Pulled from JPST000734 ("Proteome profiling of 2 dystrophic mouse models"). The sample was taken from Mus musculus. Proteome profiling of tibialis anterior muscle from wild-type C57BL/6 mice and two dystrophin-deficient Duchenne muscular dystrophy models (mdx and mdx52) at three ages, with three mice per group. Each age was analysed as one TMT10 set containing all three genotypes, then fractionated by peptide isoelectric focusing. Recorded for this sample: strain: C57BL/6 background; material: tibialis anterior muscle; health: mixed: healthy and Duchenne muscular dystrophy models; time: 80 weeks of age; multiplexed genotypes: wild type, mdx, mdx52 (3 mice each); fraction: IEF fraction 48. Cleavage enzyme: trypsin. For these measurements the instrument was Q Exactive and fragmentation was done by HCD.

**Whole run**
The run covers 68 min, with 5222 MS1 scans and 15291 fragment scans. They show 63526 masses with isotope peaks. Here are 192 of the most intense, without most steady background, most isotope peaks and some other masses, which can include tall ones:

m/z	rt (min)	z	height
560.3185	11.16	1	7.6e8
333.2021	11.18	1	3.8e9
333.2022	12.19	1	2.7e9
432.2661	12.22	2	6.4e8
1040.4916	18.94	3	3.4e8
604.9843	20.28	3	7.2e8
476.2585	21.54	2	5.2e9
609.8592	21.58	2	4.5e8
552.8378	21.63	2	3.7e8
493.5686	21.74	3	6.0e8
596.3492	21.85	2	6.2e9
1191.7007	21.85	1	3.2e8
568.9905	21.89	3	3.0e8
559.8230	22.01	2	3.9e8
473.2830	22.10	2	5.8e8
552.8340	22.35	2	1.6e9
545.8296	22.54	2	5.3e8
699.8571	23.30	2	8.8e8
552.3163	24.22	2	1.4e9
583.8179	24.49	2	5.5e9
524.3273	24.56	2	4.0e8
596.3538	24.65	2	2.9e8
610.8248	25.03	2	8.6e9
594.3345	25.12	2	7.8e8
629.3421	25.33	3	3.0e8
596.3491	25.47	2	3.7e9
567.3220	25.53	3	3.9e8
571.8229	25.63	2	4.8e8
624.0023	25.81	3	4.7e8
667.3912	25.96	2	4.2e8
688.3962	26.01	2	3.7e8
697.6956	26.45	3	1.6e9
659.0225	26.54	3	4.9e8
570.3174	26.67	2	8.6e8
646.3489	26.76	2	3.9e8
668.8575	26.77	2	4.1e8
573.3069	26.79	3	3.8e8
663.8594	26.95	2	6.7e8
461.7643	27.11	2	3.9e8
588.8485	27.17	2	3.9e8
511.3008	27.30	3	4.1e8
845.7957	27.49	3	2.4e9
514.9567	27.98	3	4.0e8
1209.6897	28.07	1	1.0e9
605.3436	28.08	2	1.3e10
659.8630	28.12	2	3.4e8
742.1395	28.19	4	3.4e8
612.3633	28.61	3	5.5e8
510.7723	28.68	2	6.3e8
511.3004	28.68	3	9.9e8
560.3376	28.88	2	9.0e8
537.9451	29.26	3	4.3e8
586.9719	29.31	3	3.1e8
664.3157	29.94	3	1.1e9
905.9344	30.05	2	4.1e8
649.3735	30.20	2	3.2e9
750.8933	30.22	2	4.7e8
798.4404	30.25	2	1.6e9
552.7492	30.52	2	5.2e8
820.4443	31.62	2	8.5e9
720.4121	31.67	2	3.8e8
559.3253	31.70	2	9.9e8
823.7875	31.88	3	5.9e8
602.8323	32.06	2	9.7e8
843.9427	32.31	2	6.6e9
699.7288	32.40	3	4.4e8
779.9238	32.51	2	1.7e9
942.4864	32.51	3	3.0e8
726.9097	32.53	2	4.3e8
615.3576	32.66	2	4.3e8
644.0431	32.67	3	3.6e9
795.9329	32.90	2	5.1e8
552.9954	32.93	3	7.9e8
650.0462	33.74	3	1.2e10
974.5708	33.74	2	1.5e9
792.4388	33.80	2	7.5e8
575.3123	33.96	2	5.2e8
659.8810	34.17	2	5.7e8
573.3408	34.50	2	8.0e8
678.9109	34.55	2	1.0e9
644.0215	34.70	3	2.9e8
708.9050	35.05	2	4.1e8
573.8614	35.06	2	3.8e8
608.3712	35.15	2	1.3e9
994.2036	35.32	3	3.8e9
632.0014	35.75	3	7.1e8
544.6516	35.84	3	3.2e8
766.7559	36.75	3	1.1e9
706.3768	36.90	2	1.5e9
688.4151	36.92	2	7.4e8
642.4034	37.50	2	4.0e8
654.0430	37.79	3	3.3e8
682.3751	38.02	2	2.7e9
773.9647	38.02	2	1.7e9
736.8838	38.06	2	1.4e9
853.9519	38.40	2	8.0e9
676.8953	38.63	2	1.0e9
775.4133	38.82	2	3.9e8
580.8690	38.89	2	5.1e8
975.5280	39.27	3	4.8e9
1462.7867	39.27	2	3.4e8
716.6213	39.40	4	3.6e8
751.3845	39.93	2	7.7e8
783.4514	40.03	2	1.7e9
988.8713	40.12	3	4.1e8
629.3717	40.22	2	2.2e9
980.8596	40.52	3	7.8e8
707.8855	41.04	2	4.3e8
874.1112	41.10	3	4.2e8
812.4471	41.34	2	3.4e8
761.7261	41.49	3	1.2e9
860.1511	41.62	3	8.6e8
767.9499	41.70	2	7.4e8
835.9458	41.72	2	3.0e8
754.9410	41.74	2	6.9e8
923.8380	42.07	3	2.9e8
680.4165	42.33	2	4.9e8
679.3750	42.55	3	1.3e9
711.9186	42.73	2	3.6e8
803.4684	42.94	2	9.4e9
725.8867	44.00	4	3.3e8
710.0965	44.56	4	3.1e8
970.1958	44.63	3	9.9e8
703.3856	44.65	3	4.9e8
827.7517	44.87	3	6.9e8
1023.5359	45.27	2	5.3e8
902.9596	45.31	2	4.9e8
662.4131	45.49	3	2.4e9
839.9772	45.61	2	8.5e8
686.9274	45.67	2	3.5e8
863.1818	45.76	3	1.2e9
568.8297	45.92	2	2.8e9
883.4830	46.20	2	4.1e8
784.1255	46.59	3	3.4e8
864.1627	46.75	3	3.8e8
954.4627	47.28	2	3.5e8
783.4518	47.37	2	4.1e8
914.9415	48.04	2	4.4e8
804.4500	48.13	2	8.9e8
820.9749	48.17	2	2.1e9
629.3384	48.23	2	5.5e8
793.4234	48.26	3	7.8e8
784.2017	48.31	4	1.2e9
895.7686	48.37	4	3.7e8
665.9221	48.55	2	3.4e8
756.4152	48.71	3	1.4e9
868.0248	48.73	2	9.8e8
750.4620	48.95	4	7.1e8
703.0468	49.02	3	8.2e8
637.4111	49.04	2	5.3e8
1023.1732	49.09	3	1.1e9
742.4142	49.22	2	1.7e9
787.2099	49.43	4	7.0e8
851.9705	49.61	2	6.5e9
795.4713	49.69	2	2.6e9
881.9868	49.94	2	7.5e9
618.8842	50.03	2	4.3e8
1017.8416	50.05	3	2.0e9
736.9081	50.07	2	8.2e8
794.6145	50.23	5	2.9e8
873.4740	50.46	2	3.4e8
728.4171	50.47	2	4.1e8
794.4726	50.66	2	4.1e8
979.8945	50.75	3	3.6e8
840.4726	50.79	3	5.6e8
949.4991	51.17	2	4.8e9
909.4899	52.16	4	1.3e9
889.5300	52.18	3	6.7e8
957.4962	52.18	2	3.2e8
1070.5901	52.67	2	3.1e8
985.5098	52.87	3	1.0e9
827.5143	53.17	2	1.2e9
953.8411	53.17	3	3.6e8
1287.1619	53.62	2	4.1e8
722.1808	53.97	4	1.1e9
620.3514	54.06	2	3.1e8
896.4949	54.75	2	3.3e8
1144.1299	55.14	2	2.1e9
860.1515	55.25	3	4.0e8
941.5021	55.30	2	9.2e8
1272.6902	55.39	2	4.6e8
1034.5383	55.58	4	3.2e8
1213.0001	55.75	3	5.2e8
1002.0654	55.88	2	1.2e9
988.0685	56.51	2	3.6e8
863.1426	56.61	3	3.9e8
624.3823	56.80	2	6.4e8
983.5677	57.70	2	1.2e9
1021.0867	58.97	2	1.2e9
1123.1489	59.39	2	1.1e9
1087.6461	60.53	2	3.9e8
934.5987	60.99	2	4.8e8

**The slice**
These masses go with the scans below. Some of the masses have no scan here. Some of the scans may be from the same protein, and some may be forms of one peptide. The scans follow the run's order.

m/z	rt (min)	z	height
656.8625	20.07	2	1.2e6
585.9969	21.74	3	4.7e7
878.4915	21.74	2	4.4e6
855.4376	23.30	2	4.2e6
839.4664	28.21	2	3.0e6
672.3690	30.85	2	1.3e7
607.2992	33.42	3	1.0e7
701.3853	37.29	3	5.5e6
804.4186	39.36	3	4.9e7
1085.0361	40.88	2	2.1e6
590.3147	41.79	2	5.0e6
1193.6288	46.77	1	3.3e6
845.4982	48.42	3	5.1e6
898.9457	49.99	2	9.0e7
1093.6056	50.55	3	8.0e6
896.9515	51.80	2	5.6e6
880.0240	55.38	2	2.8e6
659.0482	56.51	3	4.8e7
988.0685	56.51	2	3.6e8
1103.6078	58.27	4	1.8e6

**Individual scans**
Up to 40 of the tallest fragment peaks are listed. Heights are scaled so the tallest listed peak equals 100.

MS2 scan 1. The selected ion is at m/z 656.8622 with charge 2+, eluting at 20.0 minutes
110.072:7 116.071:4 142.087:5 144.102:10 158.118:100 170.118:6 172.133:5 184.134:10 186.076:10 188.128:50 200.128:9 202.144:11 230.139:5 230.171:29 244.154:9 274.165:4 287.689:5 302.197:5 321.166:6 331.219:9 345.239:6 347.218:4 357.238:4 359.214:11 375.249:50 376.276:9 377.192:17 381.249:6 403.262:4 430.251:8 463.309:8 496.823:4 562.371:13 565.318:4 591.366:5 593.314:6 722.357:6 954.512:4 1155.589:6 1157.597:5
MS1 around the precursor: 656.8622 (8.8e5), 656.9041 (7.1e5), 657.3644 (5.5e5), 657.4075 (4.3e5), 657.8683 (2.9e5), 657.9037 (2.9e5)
Interpretation: (tmt)-Q(deam)AYEQSK(tmt) (80%)
Protein: Nebulin (Neb, A0A571BF58), if the peptide is right
Annotated peaks:
110.072 7 none
116.071 4 none
142.087 5 none
144.102 10 none
158.118 100 none
170.118 6 none
172.133 5 none
184.134 10 none
186.076 10 none
188.128 50 none
200.128 9 none
202.144 11 none
230.139 5 none
230.171 29 cleaved tag
244.154 9 none
274.165 4 none
287.689 5 none
302.197 5 none
321.166 6 none
331.219 9 a1
345.239 6 none
347.218 4 none
357.238 4 none
359.214 11 b1
375.249 50 none
376.276 9 y1
377.192 17 none
381.249 6 none
403.262 4 none
430.251 8 b2
463.309 8 y2
496.823 4 none
562.371 13 none
565.318 4 a3
591.366 5 y3
593.314 6 b3
722.357 6 b4
954.512 4 y6
1155.589 6 none
1157.597 5 none

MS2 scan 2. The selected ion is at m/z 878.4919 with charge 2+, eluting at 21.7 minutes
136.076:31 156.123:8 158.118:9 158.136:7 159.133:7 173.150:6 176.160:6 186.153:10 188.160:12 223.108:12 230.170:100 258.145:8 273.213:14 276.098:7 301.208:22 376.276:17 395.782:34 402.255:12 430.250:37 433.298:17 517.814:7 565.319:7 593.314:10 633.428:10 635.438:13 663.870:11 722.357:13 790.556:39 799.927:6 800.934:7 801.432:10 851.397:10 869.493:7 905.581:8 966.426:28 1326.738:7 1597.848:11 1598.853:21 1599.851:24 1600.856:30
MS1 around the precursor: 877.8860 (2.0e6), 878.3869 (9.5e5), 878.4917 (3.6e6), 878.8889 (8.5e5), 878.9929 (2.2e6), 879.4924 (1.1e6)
Interpretation: (tmt)-AEYEEDK(tmt)GK(tmt) (99%)
Protein: Nebulin (Neb, A0A571BF58)
Annotated peaks:
136.076 31 imm. Y
156.123 8 none
158.118 9 none
158.136 7 none
159.133 7 none
173.150 6 none
176.160 6 none
186.153 10 none
188.160 12 none
223.108 12 none
230.170 100 cleaved tag
258.145 8 none
273.213 14 a1
276.098 7 none
301.208 22 b1
376.276 17 y1
395.782 34 none
402.255 12 a2
430.250 37 b2
433.298 17 y2
517.814 7 y5(2+)
565.319 7 a3
593.314 10 b3
633.428 10 none
635.438 13 none
663.870 11 y7(2+)
722.357 13 b4
790.556 39 y3
799.927 6 none
800.934 7 none
801.432 10 none
851.397 10 b5
869.493 7 parent-H2O(2+)
905.581 8 y4
966.426 28 b6
1326.738 7 y7
1597.848 11 none
1598.853 21 none
1599.851 24 none
1600.856 30 none

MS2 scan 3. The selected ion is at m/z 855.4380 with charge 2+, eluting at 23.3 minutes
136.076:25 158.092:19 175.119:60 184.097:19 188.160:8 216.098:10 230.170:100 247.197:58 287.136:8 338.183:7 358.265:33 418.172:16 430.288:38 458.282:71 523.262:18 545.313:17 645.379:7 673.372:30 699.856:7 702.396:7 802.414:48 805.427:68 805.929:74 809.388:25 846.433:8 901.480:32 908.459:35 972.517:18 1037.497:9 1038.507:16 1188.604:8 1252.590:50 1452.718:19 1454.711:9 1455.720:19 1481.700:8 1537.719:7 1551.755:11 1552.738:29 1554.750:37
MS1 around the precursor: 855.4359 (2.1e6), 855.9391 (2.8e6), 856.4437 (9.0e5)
Interpretation: (tmt)-K(succ)SQEVATNANYR (90%)
Protein: Nebulin (Neb, A0A571BF58)
Annotated peaks:
136.076 25 imm. Y
158.092 19 y1-NH3
175.119 60 y1
184.097 19 none
188.160 8 none
216.098 10 SQ internal
230.170 100 cleaved tag
247.197 58 none
287.136 8 ATN internal
338.183 7 y2
358.265 33 none
418.172 16 none
430.288 38 a1
458.282 71 b1
523.262 18 y4
545.313 17 b2
645.379 7 a3
673.372 30 b3
699.856 7 none
702.396 7 none
802.414 48 b4
805.427 68 none
805.929 74 none
809.388 25 y7
846.433 8 parent-H2O(2+)
901.480 32 b5
908.459 35 y8
972.517 18 b6
1037.497 9 y9
1038.507 16 none
1188.604 8 none
1252.590 50 y11
1452.718 19 none
1454.711 9 none
1455.720 19 none
1481.700 8 none
1537.719 7 none
1551.755 11 none
1552.738 29 none
1554.750 37 none

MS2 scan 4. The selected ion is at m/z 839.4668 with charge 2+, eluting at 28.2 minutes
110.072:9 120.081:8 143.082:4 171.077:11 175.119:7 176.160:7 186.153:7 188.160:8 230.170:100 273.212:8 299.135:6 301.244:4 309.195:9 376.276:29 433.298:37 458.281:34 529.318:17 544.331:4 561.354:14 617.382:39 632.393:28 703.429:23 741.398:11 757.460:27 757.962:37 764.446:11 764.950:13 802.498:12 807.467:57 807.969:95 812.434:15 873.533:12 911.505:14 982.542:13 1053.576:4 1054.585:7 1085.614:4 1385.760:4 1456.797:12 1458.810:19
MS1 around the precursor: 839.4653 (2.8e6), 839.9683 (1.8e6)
Interpretation: (tmt)-K(succ)AM(ox)EAVAAQGK(tmt) (90%)
Protein: Phosphoglycerate mutase 2 (Pgam2, O70250) (or a close relative)
Annotated peaks:
110.072 9 none
120.081 8 none
143.082 4 none
171.077 11 none
175.119 7 none
176.160 7 none
186.153 7 none
188.160 8 none
230.170 100 cleaved tag
273.212 8 none
299.135 6 none
301.244 4 none
309.195 9 none
376.276 29 y1
433.298 37 y2
458.281 34 b1
529.318 17 b2
544.331 4 y3-NH3
561.354 14 y3
617.382 39 none
632.393 28 y4
703.429 23 y5
741.398 11 b4-CH4SO
757.460 27 none
757.962 37 none
764.446 11 none
764.950 13 none
802.498 12 y6
807.467 57 parent-CH4SO(2+)
807.969 95 parent-CH4SO(2+) 13C
812.434 15 b5-CH4SO
873.533 12 y7
911.505 14 b6-CH4SO
982.542 13 b7-CH4SO
1053.576 4 b8-CH4SO
1054.585 7 none
1085.614 4 y9-CH4SO
1385.760 4 none
1456.797 12 none
1458.810 19 none

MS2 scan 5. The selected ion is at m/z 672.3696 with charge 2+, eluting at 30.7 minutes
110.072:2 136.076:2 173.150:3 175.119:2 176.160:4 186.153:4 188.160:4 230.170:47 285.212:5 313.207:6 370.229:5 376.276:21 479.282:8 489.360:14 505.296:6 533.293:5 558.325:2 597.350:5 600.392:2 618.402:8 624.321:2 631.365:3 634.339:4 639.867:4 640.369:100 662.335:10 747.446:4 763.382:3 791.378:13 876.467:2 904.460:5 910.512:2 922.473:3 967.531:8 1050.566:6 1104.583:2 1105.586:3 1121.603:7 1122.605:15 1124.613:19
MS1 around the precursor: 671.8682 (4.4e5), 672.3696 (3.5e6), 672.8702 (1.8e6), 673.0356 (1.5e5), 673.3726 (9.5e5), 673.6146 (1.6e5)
Interpretation: (tmt)-M(ox)GYEELK(tmt) (99%)
Protein: Nebulin (Neb, A0A571BF58)
Annotated peaks:
110.072 2 none
136.076 2 imm. Y
173.150 3 none
175.119 2 none
176.160 4 none
186.153 4 none
188.160 4 none
230.170 47 cleaved tag
285.212 5 none
313.207 6 none
370.229 5 b2-CH4SO
376.276 21 y1
479.282 8 none
489.360 14 y2
505.296 6 none
533.293 5 b3-CH4SO
558.325 2 none
597.350 5 none
600.392 2 y3-H2O
618.402 8 y3
624.321 2 none
631.365 3 none
634.339 4 none
639.867 4 none
640.369 100 parent-CH4SO(2+)
662.335 10 b4-CH4SO
747.446 4 y4
763.382 3 none
791.378 13 b5-CH4SO
876.467 2 none
904.460 5 b6-CH4SO
910.512 2 y5
922.473 3 none
967.531 8 y6
1050.566 6 none
1104.583 2 none
1105.586 3 none
1121.603 7 none
1122.605 15 none
1124.613 19 none

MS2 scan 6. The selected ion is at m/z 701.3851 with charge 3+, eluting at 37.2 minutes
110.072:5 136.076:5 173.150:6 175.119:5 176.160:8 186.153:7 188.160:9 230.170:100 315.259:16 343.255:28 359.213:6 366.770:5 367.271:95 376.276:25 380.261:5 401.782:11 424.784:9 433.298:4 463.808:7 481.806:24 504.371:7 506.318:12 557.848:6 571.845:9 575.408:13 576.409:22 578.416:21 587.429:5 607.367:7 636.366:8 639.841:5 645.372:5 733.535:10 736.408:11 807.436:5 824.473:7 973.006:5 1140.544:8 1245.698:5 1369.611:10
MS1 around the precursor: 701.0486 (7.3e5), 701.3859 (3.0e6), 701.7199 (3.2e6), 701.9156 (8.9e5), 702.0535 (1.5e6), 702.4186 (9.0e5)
Interpretation: (tmt)-LYTEAW(diox)DNDK(tmt)K(tmt) (85%)
Protein: Nebulin (Neb, A0A571BF58)
Annotated peaks:
110.072 5 none
136.076 5 imm. Y
173.150 6 none
175.119 5 none
176.160 8 none
186.153 7 none
188.160 9 none
230.170 100 cleaved tag
315.259 16 a1
343.255 28 b1
359.213 6 none
366.770 5 none
367.271 95 y2(2+)
376.276 25 y1
380.261 5 none
401.782 11 none
424.784 9 y3(2+)
433.298 4 none
463.808 7 none
481.806 24 y4(2+)
504.371 7 none
506.318 12 b2
557.848 6 none
571.845 9 none
575.408 13 none
576.409 22 none
578.416 21 none
587.429 5 none
607.367 7 b3
636.366 8 none
639.841 5 y6-NH3(2+)
645.372 5 none
733.535 10 y2
736.408 11 b4
807.436 5 none
824.473 7 none
973.006 5 none
1140.544 8 b7
1245.698 5 none
1369.611 10 b9

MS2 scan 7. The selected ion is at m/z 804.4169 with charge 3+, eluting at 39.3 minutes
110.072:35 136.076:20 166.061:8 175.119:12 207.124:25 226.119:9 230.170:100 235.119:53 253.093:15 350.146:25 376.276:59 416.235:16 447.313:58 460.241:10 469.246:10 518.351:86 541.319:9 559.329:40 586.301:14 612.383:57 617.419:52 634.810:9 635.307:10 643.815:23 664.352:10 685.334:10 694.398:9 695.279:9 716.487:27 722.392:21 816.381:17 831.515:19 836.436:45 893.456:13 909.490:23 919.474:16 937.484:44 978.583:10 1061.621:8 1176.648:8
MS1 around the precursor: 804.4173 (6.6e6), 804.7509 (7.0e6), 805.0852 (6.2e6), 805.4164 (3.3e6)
Interpretation: (tmt)-TK(succ)YNTPHDM(ox)FDVVAAK(tmt) (90%)
Protein: Nebulin (Neb, A0A571BF58)
Annotated peaks:
110.072 35 imm. H
136.076 20 imm. Y
166.061 8 none
175.119 12 none
207.124 25 PH-CO internal
226.119 9 none
230.170 100 cleaved tag
235.119 53 PH internal
253.093 15 HD internal
350.146 25 PHD internal
376.276 59 y1
416.235 16 none
447.313 58 y2
460.241 10 b5-H2O(2+)
469.246 10 b5(2+)
518.351 86 y3
541.319 9 b2-H2O
559.329 40 b2
586.301 14 b7(2+)
612.383 57 none
617.419 52 y4
634.810 9 b8-H2O(2+)
635.307 10 b8-NH3(2+)
643.815 23 b8(2+)
664.352 10 none
685.334 10 none
694.398 9 a3
695.279 9 none
716.487 27 y5
722.392 21 b3
816.381 17 none
831.515 19 y6
836.436 45 b4
893.456 13 none
909.490 23 a5
919.474 16 b5-H2O
937.484 44 b5
978.583 10 y7
1061.621 8 y8-CH4SO
1176.648 8 y9-CH4SO

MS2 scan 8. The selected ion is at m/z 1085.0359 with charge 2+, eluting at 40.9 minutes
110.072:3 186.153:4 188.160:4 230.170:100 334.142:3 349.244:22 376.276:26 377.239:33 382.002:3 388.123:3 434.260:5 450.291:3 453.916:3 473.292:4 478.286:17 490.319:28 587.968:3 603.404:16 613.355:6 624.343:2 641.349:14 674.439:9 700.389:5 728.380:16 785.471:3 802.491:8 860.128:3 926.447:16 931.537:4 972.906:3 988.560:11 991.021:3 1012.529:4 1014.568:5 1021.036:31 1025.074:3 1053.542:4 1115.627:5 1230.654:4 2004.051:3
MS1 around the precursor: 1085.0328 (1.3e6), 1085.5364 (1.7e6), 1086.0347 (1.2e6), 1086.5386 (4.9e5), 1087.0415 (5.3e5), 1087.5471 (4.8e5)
Interpretation: (tmt)-FTYSM(ox)DTM(ox)EQALNK(tmt) (99%)
Protein: Nebulin (Neb, A0A571BF58)
Annotated peaks:
110.072 3 none
186.153 4 none
188.160 4 none
230.170 100 cleaved tag
334.142 3 none
349.244 22 a1
376.276 26 y1
377.239 33 b1
382.002 3 none
388.123 3 none
434.260 5 none
450.291 3 a2
453.916 3 none
473.292 4 y2-NH3
478.286 17 b2
490.319 28 y2
587.968 3 none
603.404 16 y3
613.355 6 a3
624.343 2 none
641.349 14 b3
674.439 9 y4
700.389 5 a4
728.380 16 b4
785.471 3 y5-NH3
802.491 8 y5
860.128 3 none
926.447 16 b6-CH4SO
931.537 4 y6
972.906 3 none
988.560 11 none
991.021 3 none
1012.529 4 none
1014.568 5 none
1021.036 31 none
1025.074 3 none
1053.542 4 none
1115.627 5 y8-CH4SO
1230.654 4 y9-CH4SO
2004.051 3 none

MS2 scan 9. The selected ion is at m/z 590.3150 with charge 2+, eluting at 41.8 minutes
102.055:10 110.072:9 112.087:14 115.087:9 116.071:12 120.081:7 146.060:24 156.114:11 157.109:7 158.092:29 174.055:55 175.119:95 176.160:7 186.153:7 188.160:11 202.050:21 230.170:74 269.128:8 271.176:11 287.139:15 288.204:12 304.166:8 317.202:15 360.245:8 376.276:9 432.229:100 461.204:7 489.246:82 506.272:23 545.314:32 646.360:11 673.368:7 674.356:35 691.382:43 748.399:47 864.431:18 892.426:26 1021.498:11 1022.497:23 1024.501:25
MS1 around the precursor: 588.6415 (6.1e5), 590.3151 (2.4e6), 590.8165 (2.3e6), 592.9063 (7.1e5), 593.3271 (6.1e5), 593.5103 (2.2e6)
Interpretation: (tmt)-SDLEW(diox)LR (90%)
Protein: Nebulin (Neb, A0A571BF58)
Annotated peaks:
102.055 10 imm. E
110.072 9 none
112.087 14 imm. R-NH3
115.087 9 none
116.071 12 none
120.081 7 none
146.060 24 none
156.114 11 none
157.109 7 y1-H2O
158.092 29 y1-NH3
174.055 55 none
175.119 95 y1
176.160 7 none
186.153 7 none
188.160 11 none
202.050 21 none
230.170 74 cleaved tag
269.128 8 none
271.176 11 y2-NH3
287.139 15 none
288.204 12 y2
304.166 8 none
317.202 15 b1
360.245 8 none
376.276 9 none
432.229 100 b2
461.204 7 LEW(diox) internal
489.246 82 y3-NH3
506.272 23 y3
545.314 32 b3
646.360 11 a4
673.368 7 none
674.356 35 b4
691.382 43 none
748.399 47 y5
864.431 18 a5
892.426 26 b5
1021.498 11 none
1022.497 23 none
1024.501 25 none

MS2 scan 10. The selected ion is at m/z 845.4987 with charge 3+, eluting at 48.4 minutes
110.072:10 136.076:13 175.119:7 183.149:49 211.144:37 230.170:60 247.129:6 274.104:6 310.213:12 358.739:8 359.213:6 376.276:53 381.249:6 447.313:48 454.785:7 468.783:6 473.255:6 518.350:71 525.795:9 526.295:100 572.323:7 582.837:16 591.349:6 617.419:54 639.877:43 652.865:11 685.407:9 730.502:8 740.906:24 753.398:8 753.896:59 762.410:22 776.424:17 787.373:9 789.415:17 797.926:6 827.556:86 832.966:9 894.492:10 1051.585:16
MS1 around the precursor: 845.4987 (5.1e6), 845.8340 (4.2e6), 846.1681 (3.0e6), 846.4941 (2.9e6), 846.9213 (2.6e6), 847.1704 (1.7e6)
Interpretation: (tmt)-K(tmt)EGYDLR(cit)SDAIPIVAAK(tmt) (90%)
Protein: Nebulin (Neb, A0A571BF58)
Annotated peaks:
110.072 10 none
136.076 13 imm. Y
175.119 7 none
183.149 49 IP-CO internal
211.144 37 IP internal
230.170 60 cleaved tag
247.129 6 none
274.104 6 SDA internal
310.213 12 PIV internal
358.739 8 b2(2+)
359.213 6 none
376.276 53 y1
381.249 6 PIVA internal
447.313 48 y2
454.785 7 none
468.783 6 b4(2+)
473.255 6 none
518.350 71 y3
525.795 9 none
526.295 100 b5(2+)
572.323 7 none
582.837 16 b6(2+)
591.349 6 none
617.419 54 y4
639.877 43 none
652.865 11 b7-NH3(2+)
685.407 9 none
730.502 8 y5
740.906 24 none
753.398 8 b9-H2O(2+)
753.896 59 b9-NH3(2+)
762.410 22 b9(2+)
776.424 17 none
787.373 9 none
789.415 17 b10-NH3(2+)
797.926 6 b10(2+)
827.556 86 y6
832.966 9 none
894.492 10 b12-NH3(2+)
1051.585 16 b5

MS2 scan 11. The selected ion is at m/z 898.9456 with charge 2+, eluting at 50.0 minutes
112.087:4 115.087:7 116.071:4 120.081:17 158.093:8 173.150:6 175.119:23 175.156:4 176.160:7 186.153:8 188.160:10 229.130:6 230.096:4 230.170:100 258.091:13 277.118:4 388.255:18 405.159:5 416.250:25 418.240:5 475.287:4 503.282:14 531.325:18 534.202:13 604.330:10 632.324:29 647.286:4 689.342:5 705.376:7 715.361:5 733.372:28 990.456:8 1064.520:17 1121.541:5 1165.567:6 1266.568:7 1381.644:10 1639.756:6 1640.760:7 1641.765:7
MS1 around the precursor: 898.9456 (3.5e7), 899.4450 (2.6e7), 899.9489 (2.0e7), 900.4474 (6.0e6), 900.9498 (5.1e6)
Interpretation: (tmt)-WSETPC(cam)FEIATAR (99%)
Protein: Nebulin (Neb, A0A571BF58)
Annotated peaks:
112.087 4 imm. R-NH3
115.087 7 none
116.071 4 none
120.081 17 imm. F
158.093 8 y1-NH3
173.150 6 none
175.119 23 y1
175.156 4 none
176.160 7 none
186.153 8 none
188.160 10 none
229.130 6 y2-NH3
230.096 4 PC(cam)-CO internal
230.170 100 cleaved tag
258.091 13 PC(cam) internal
277.118 4 FE internal
388.255 18 a1
405.159 5 PC(cam)F internal
416.250 25 b1
418.240 5 y4
475.287 4 a2
503.282 14 b2
531.325 18 y5
534.202 13 PC(cam)FE internal
604.330 10 a3
632.324 29 b3
647.286 4 PC(cam)FEI internal
689.342 5 none
705.376 7 a4
715.361 5 b4-H2O
733.372 28 b4
990.456 8 b6
1064.520 17 y9
1121.541 5 none
1165.567 6 y10
1266.568 7 b8
1381.644 10 y12
1639.756 6 none
1640.760 7 none
1641.765 7 none

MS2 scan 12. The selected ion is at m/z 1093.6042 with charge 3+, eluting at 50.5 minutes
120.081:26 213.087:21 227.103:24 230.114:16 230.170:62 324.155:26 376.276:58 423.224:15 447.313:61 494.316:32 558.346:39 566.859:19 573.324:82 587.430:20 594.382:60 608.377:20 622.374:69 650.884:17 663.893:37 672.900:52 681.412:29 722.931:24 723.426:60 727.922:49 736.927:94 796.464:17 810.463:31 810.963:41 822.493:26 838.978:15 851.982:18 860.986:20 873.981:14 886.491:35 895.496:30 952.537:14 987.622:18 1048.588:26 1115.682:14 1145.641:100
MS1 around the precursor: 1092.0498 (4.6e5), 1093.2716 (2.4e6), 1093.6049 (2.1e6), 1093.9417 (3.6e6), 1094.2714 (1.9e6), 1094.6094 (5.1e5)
Interpretation: (tmt)-K(tmt)GLTEQQTQFTSLPDPPEVEFAK(tmt) selected as M+1 (99%)
Protein: Nebulin (Neb, A0A571BF58)
Annotated peaks:
120.081 26 imm. F
213.087 21 PD internal
227.103 24 PE internal
230.114 16 QT internal
230.170 62 cleaved tag
324.155 26 PPE internal
376.276 58 y1
423.224 15 LPDP internal
447.313 61 y2
494.316 32 b5(2+)
558.346 39 b6(2+)
566.859 19 none
573.324 82 y8(2+)
587.430 20 b1
594.382 60 y3
608.377 20 none
622.374 69 b7(2+)
650.884 17 none
663.893 37 b8-H2O(2+)
672.900 52 b8(2+)
681.412 29 none
722.931 24 none
723.426 60 y4
727.922 49 b9-H2O(2+)
736.927 94 b9(2+)
796.464 17 none
810.463 31 b10(2+)
810.963 41 b10(2+) 13C
822.493 26 y5
838.978 15 none
851.982 18 b11-H2O(2+)
860.986 20 b11(2+)
873.981 14 none
886.491 35 none
895.496 30 b12-H2O(2+)
952.537 14 b13-NH3(2+)
987.622 18 b5
1048.588 26 y7
1115.682 14 b6
1145.641 100 y8

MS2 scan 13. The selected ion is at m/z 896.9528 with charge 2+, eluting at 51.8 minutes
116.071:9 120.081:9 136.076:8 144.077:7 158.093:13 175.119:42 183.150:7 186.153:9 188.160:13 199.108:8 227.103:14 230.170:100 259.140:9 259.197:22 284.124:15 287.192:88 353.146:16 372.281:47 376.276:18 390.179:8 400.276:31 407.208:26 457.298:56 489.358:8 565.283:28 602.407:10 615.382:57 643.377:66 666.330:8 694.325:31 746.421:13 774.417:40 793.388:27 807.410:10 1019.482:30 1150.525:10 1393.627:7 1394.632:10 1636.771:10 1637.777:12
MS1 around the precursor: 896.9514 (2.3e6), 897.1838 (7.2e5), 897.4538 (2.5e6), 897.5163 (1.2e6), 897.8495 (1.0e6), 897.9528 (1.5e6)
Interpretation: (tmt)-GIGWMPEGSIEMTR (99%)
Protein: Nebulin (Neb, A0A571BF58)
Annotated peaks:
116.071 9 none
120.081 9 none
136.076 8 none
144.077 7 none
158.093 13 y1-NH3
175.119 42 y1
183.150 7 none
186.153 9 none
188.160 13 none
199.108 8 PE-CO internal
227.103 14 PE internal
230.170 100 cleaved tag
259.140 9 y2-NH3
259.197 22 a1
284.124 15 PEG internal
287.192 88 b1
353.146 16 none
372.281 47 a2
376.276 18 none
390.179 8 y3-NH3
400.276 31 b2
407.208 26 y3
457.298 56 b3
489.358 8 none
565.283 28 none
602.407 10 none
615.382 57 a4
643.377 66 b4
666.330 8 none
694.325 31 none
746.421 13 a5
774.417 40 b5
793.388 27 y7
807.410 10 none
1019.482 30 y9
1150.525 10 y10
1393.627 7 y12
1394.632 10 y12 13C
1636.771 10 none
1637.777 12 none

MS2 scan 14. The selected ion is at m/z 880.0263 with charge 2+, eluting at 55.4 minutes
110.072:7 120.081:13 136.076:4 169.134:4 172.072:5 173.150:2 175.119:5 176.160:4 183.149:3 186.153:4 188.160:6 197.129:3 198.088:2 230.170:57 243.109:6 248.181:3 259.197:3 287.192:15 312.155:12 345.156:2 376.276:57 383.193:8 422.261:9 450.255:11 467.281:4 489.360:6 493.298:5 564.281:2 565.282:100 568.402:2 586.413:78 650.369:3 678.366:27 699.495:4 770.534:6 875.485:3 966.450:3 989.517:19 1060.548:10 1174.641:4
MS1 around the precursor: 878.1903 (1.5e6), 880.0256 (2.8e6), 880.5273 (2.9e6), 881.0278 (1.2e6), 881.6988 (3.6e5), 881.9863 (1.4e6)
Interpretation: (tmt)-GYDLPVDAIPIK(tmt) (99%)
Protein: Nebulin (Neb, A0A571BF58)
Annotated peaks:
110.072 7 none
120.081 13 none
136.076 4 imm. Y
169.134 4 PV-CO internal
172.072 5 none
173.150 2 none
175.119 5 none
176.160 4 none
183.149 3 none
186.153 4 none
188.160 6 none
197.129 3 PV internal
198.088 2 none
230.170 57 cleaved tag
243.109 6 none
248.181 3 none
259.197 3 a1
287.192 15 b1
312.155 12 PVD internal
345.156 2 none
376.276 57 y1
383.193 8 PVDA internal
422.261 9 a2
450.255 11 b2
467.281 4 none
489.360 6 y2
493.298 5 none
564.281 2 none
565.282 100 b3
568.402 2 y3-H2O
586.413 78 y3
650.369 3 a4
678.366 27 b4
699.495 4 y4
770.534 6 y5
875.485 3 none
966.450 3 none
989.517 19 b7
1060.548 10 b8
1174.641 4 none

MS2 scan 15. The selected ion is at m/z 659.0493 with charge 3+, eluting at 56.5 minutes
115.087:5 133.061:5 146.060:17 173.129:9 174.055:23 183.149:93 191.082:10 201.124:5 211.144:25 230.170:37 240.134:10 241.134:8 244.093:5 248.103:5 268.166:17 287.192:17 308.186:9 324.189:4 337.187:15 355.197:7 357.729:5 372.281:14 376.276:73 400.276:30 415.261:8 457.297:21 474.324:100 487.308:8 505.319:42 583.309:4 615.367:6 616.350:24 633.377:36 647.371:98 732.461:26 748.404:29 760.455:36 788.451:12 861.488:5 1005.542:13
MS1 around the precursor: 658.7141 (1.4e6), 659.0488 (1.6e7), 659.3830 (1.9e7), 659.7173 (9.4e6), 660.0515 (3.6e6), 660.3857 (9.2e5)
Interpretation: (tmt)-GIGW(kyn)IPIGSLDQEK(tmt) (90%)
Protein: Nebulin (Neb, A0A571BF58)
Annotated peaks:
115.087 5 none
133.061 5 none
146.060 17 none
173.129 9 SL-CO internal
174.055 23 none
183.149 93 IP-CO internal
191.082 10 none
201.124 5 SL internal
211.144 25 IP internal
230.170 37 cleaved tag
240.134 10 none
241.134 8 none
244.093 5 DQ internal
248.103 5 GW(kyn) internal
268.166 17 PIG internal
287.192 17 b1
308.186 9 y3-H2O(2+)
324.189 4 none
337.187 15 none
355.197 7 PIGS internal
357.729 5 none
372.281 14 a2
376.276 73 y1
400.276 30 b2
415.261 8 none
457.297 21 b3
474.324 100 none
487.308 8 y2-H2O
505.319 42 y2
583.309 4 PIGSLD internal
615.367 6 y3-H2O
616.350 24 y3-NH3
633.377 36 y3
647.371 98 b4
732.461 26 a5
748.404 29 y4
760.455 36 b5
788.451 12 none
861.488 5 y5
1005.542 13 y7

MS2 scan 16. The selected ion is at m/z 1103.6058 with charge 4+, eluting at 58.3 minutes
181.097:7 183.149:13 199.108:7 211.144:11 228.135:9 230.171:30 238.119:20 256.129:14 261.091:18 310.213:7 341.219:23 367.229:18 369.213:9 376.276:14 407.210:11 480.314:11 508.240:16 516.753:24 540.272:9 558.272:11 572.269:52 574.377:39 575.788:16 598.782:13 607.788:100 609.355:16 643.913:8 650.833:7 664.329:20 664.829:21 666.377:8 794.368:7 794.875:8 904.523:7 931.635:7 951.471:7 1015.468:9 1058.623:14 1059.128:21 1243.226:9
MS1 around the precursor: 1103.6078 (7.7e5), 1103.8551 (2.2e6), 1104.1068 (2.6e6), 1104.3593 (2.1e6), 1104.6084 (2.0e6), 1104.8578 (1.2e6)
Interpretation: (tmt)-HLEGM(ox)SDQAIMELNLPTGIPIVYELDQNLK(tmt)PTK(tmt) (99%)
Protein: Phosphoglycerate mutase 2 (Pgam2, O70250)
Annotated peaks:
181.097 7 PT-H2O internal
183.149 13 LP-CO internal
199.108 7 PT internal
211.144 11 LP internal
228.135 9 LN internal
230.171 30 cleaved tag
238.119 20 PTG-H2O internal
256.129 14 PTG internal
261.091 18 ME internal
310.213 7 PIV internal
341.219 23 LNL internal
367.229 18 b1
369.213 9 LPTG internal
376.276 14 y1
407.210 11 b5(2+)
480.314 11 b2
508.240 16 b7(2+)
516.753 24 none
540.272 9 none
558.272 11 none
572.269 52 b8(2+)
574.377 39 y3
575.788 16 none
598.782 13 b9-H2O(2+)
607.788 100 b9(2+)
609.355 16 b3
643.913 8 y7(2+)
650.833 7 none
664.329 20 b10(2+)
664.829 21 b10(2+) 13C
666.377 8 b4
794.368 7 b12(2+)
794.875 8 b12(2+) 13C
904.523 7 y20(3+)
931.635 7 y4
951.471 7 b7-CH4SO
1015.468 9 b7
1058.623 14 y14(2+)
1059.128 21 y14(2+) 13C
1243.226 9 none

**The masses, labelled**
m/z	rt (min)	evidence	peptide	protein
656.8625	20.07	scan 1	(tmt)-Q(deam)AYEQSK(tmt) (uncertain)	Neb, if the peptide is right
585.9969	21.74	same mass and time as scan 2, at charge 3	(tmt)-AEYEEDK(tmt)GK(tmt)	Neb
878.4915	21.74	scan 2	(tmt)-AEYEEDK(tmt)GK(tmt)	Neb
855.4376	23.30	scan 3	(tmt)-K(succ)SQEVATNANYR	Neb
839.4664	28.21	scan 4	(tmt)-K(succ)AM(ox)EAVAAQGK(tmt)	Pgam2 (or a close relative)
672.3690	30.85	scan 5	(tmt)-M(ox)GYEELK(tmt)	Neb
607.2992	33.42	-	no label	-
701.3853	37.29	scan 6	(tmt)-LYTEAW(diox)DNDK(tmt)K(tmt)	Neb
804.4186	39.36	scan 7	(tmt)-TK(succ)YNTPHDM(ox)FDVVAAK(tmt)	Neb
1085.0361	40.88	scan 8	(tmt)-FTYSM(ox)DTM(ox)EQALNK(tmt)	Neb
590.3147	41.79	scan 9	(tmt)-SDLEW(diox)LR	Neb
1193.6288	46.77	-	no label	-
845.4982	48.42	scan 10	(tmt)-K(tmt)EGYDLR(cit)SDAIPIVAAK(tmt)	Neb
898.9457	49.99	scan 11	(tmt)-WSETPC(cam)FEIATAR	Neb
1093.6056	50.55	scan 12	(tmt)-K(tmt)GLTEQQTQFTSLPDPPEVEFAK(tmt) selected as M+1	Neb
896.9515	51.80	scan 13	(tmt)-GIGWMPEGSIEMTR	Neb
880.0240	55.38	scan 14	(tmt)-GYDLPVDAIPIK(tmt)	Neb
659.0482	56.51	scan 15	(tmt)-GIGW(kyn)IPIGSLDQEK(tmt)	Neb
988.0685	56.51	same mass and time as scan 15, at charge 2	(tmt)-GIGW(kyn)IPIGSLDQEK(tmt)	Neb
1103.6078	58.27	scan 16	(tmt)-HLEGM(ox)SDQAIMELNLPTGIPIVYELDQNLK(tmt)PTK(tmt)	Pgam2

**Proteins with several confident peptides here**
- Scans 2, 3, 5, 6, 7, 8, 9, 10, 11, 12, 13, 14 and 15: 13 peptides of Nebulin (Neb, A0A571BF58). These scans cover residues 239-261, 284-296, 702-710, 1130-1145, 1197-1210, 1720-1733, 1878-1889, 2409-2415, 2512-2518, 2521-2532, 3491-3507, 3689-3699 and 4117-4130 of its 7523 residues. Scan 1 may belong here too.
- Scans 4 and 16: 2 peptides of Phosphoglycerate mutase 2 (Pgam2, O70250). These scans cover residues 196-228 and 241-251 of its 253 residues. 1 of the peptides could also come from a close relative.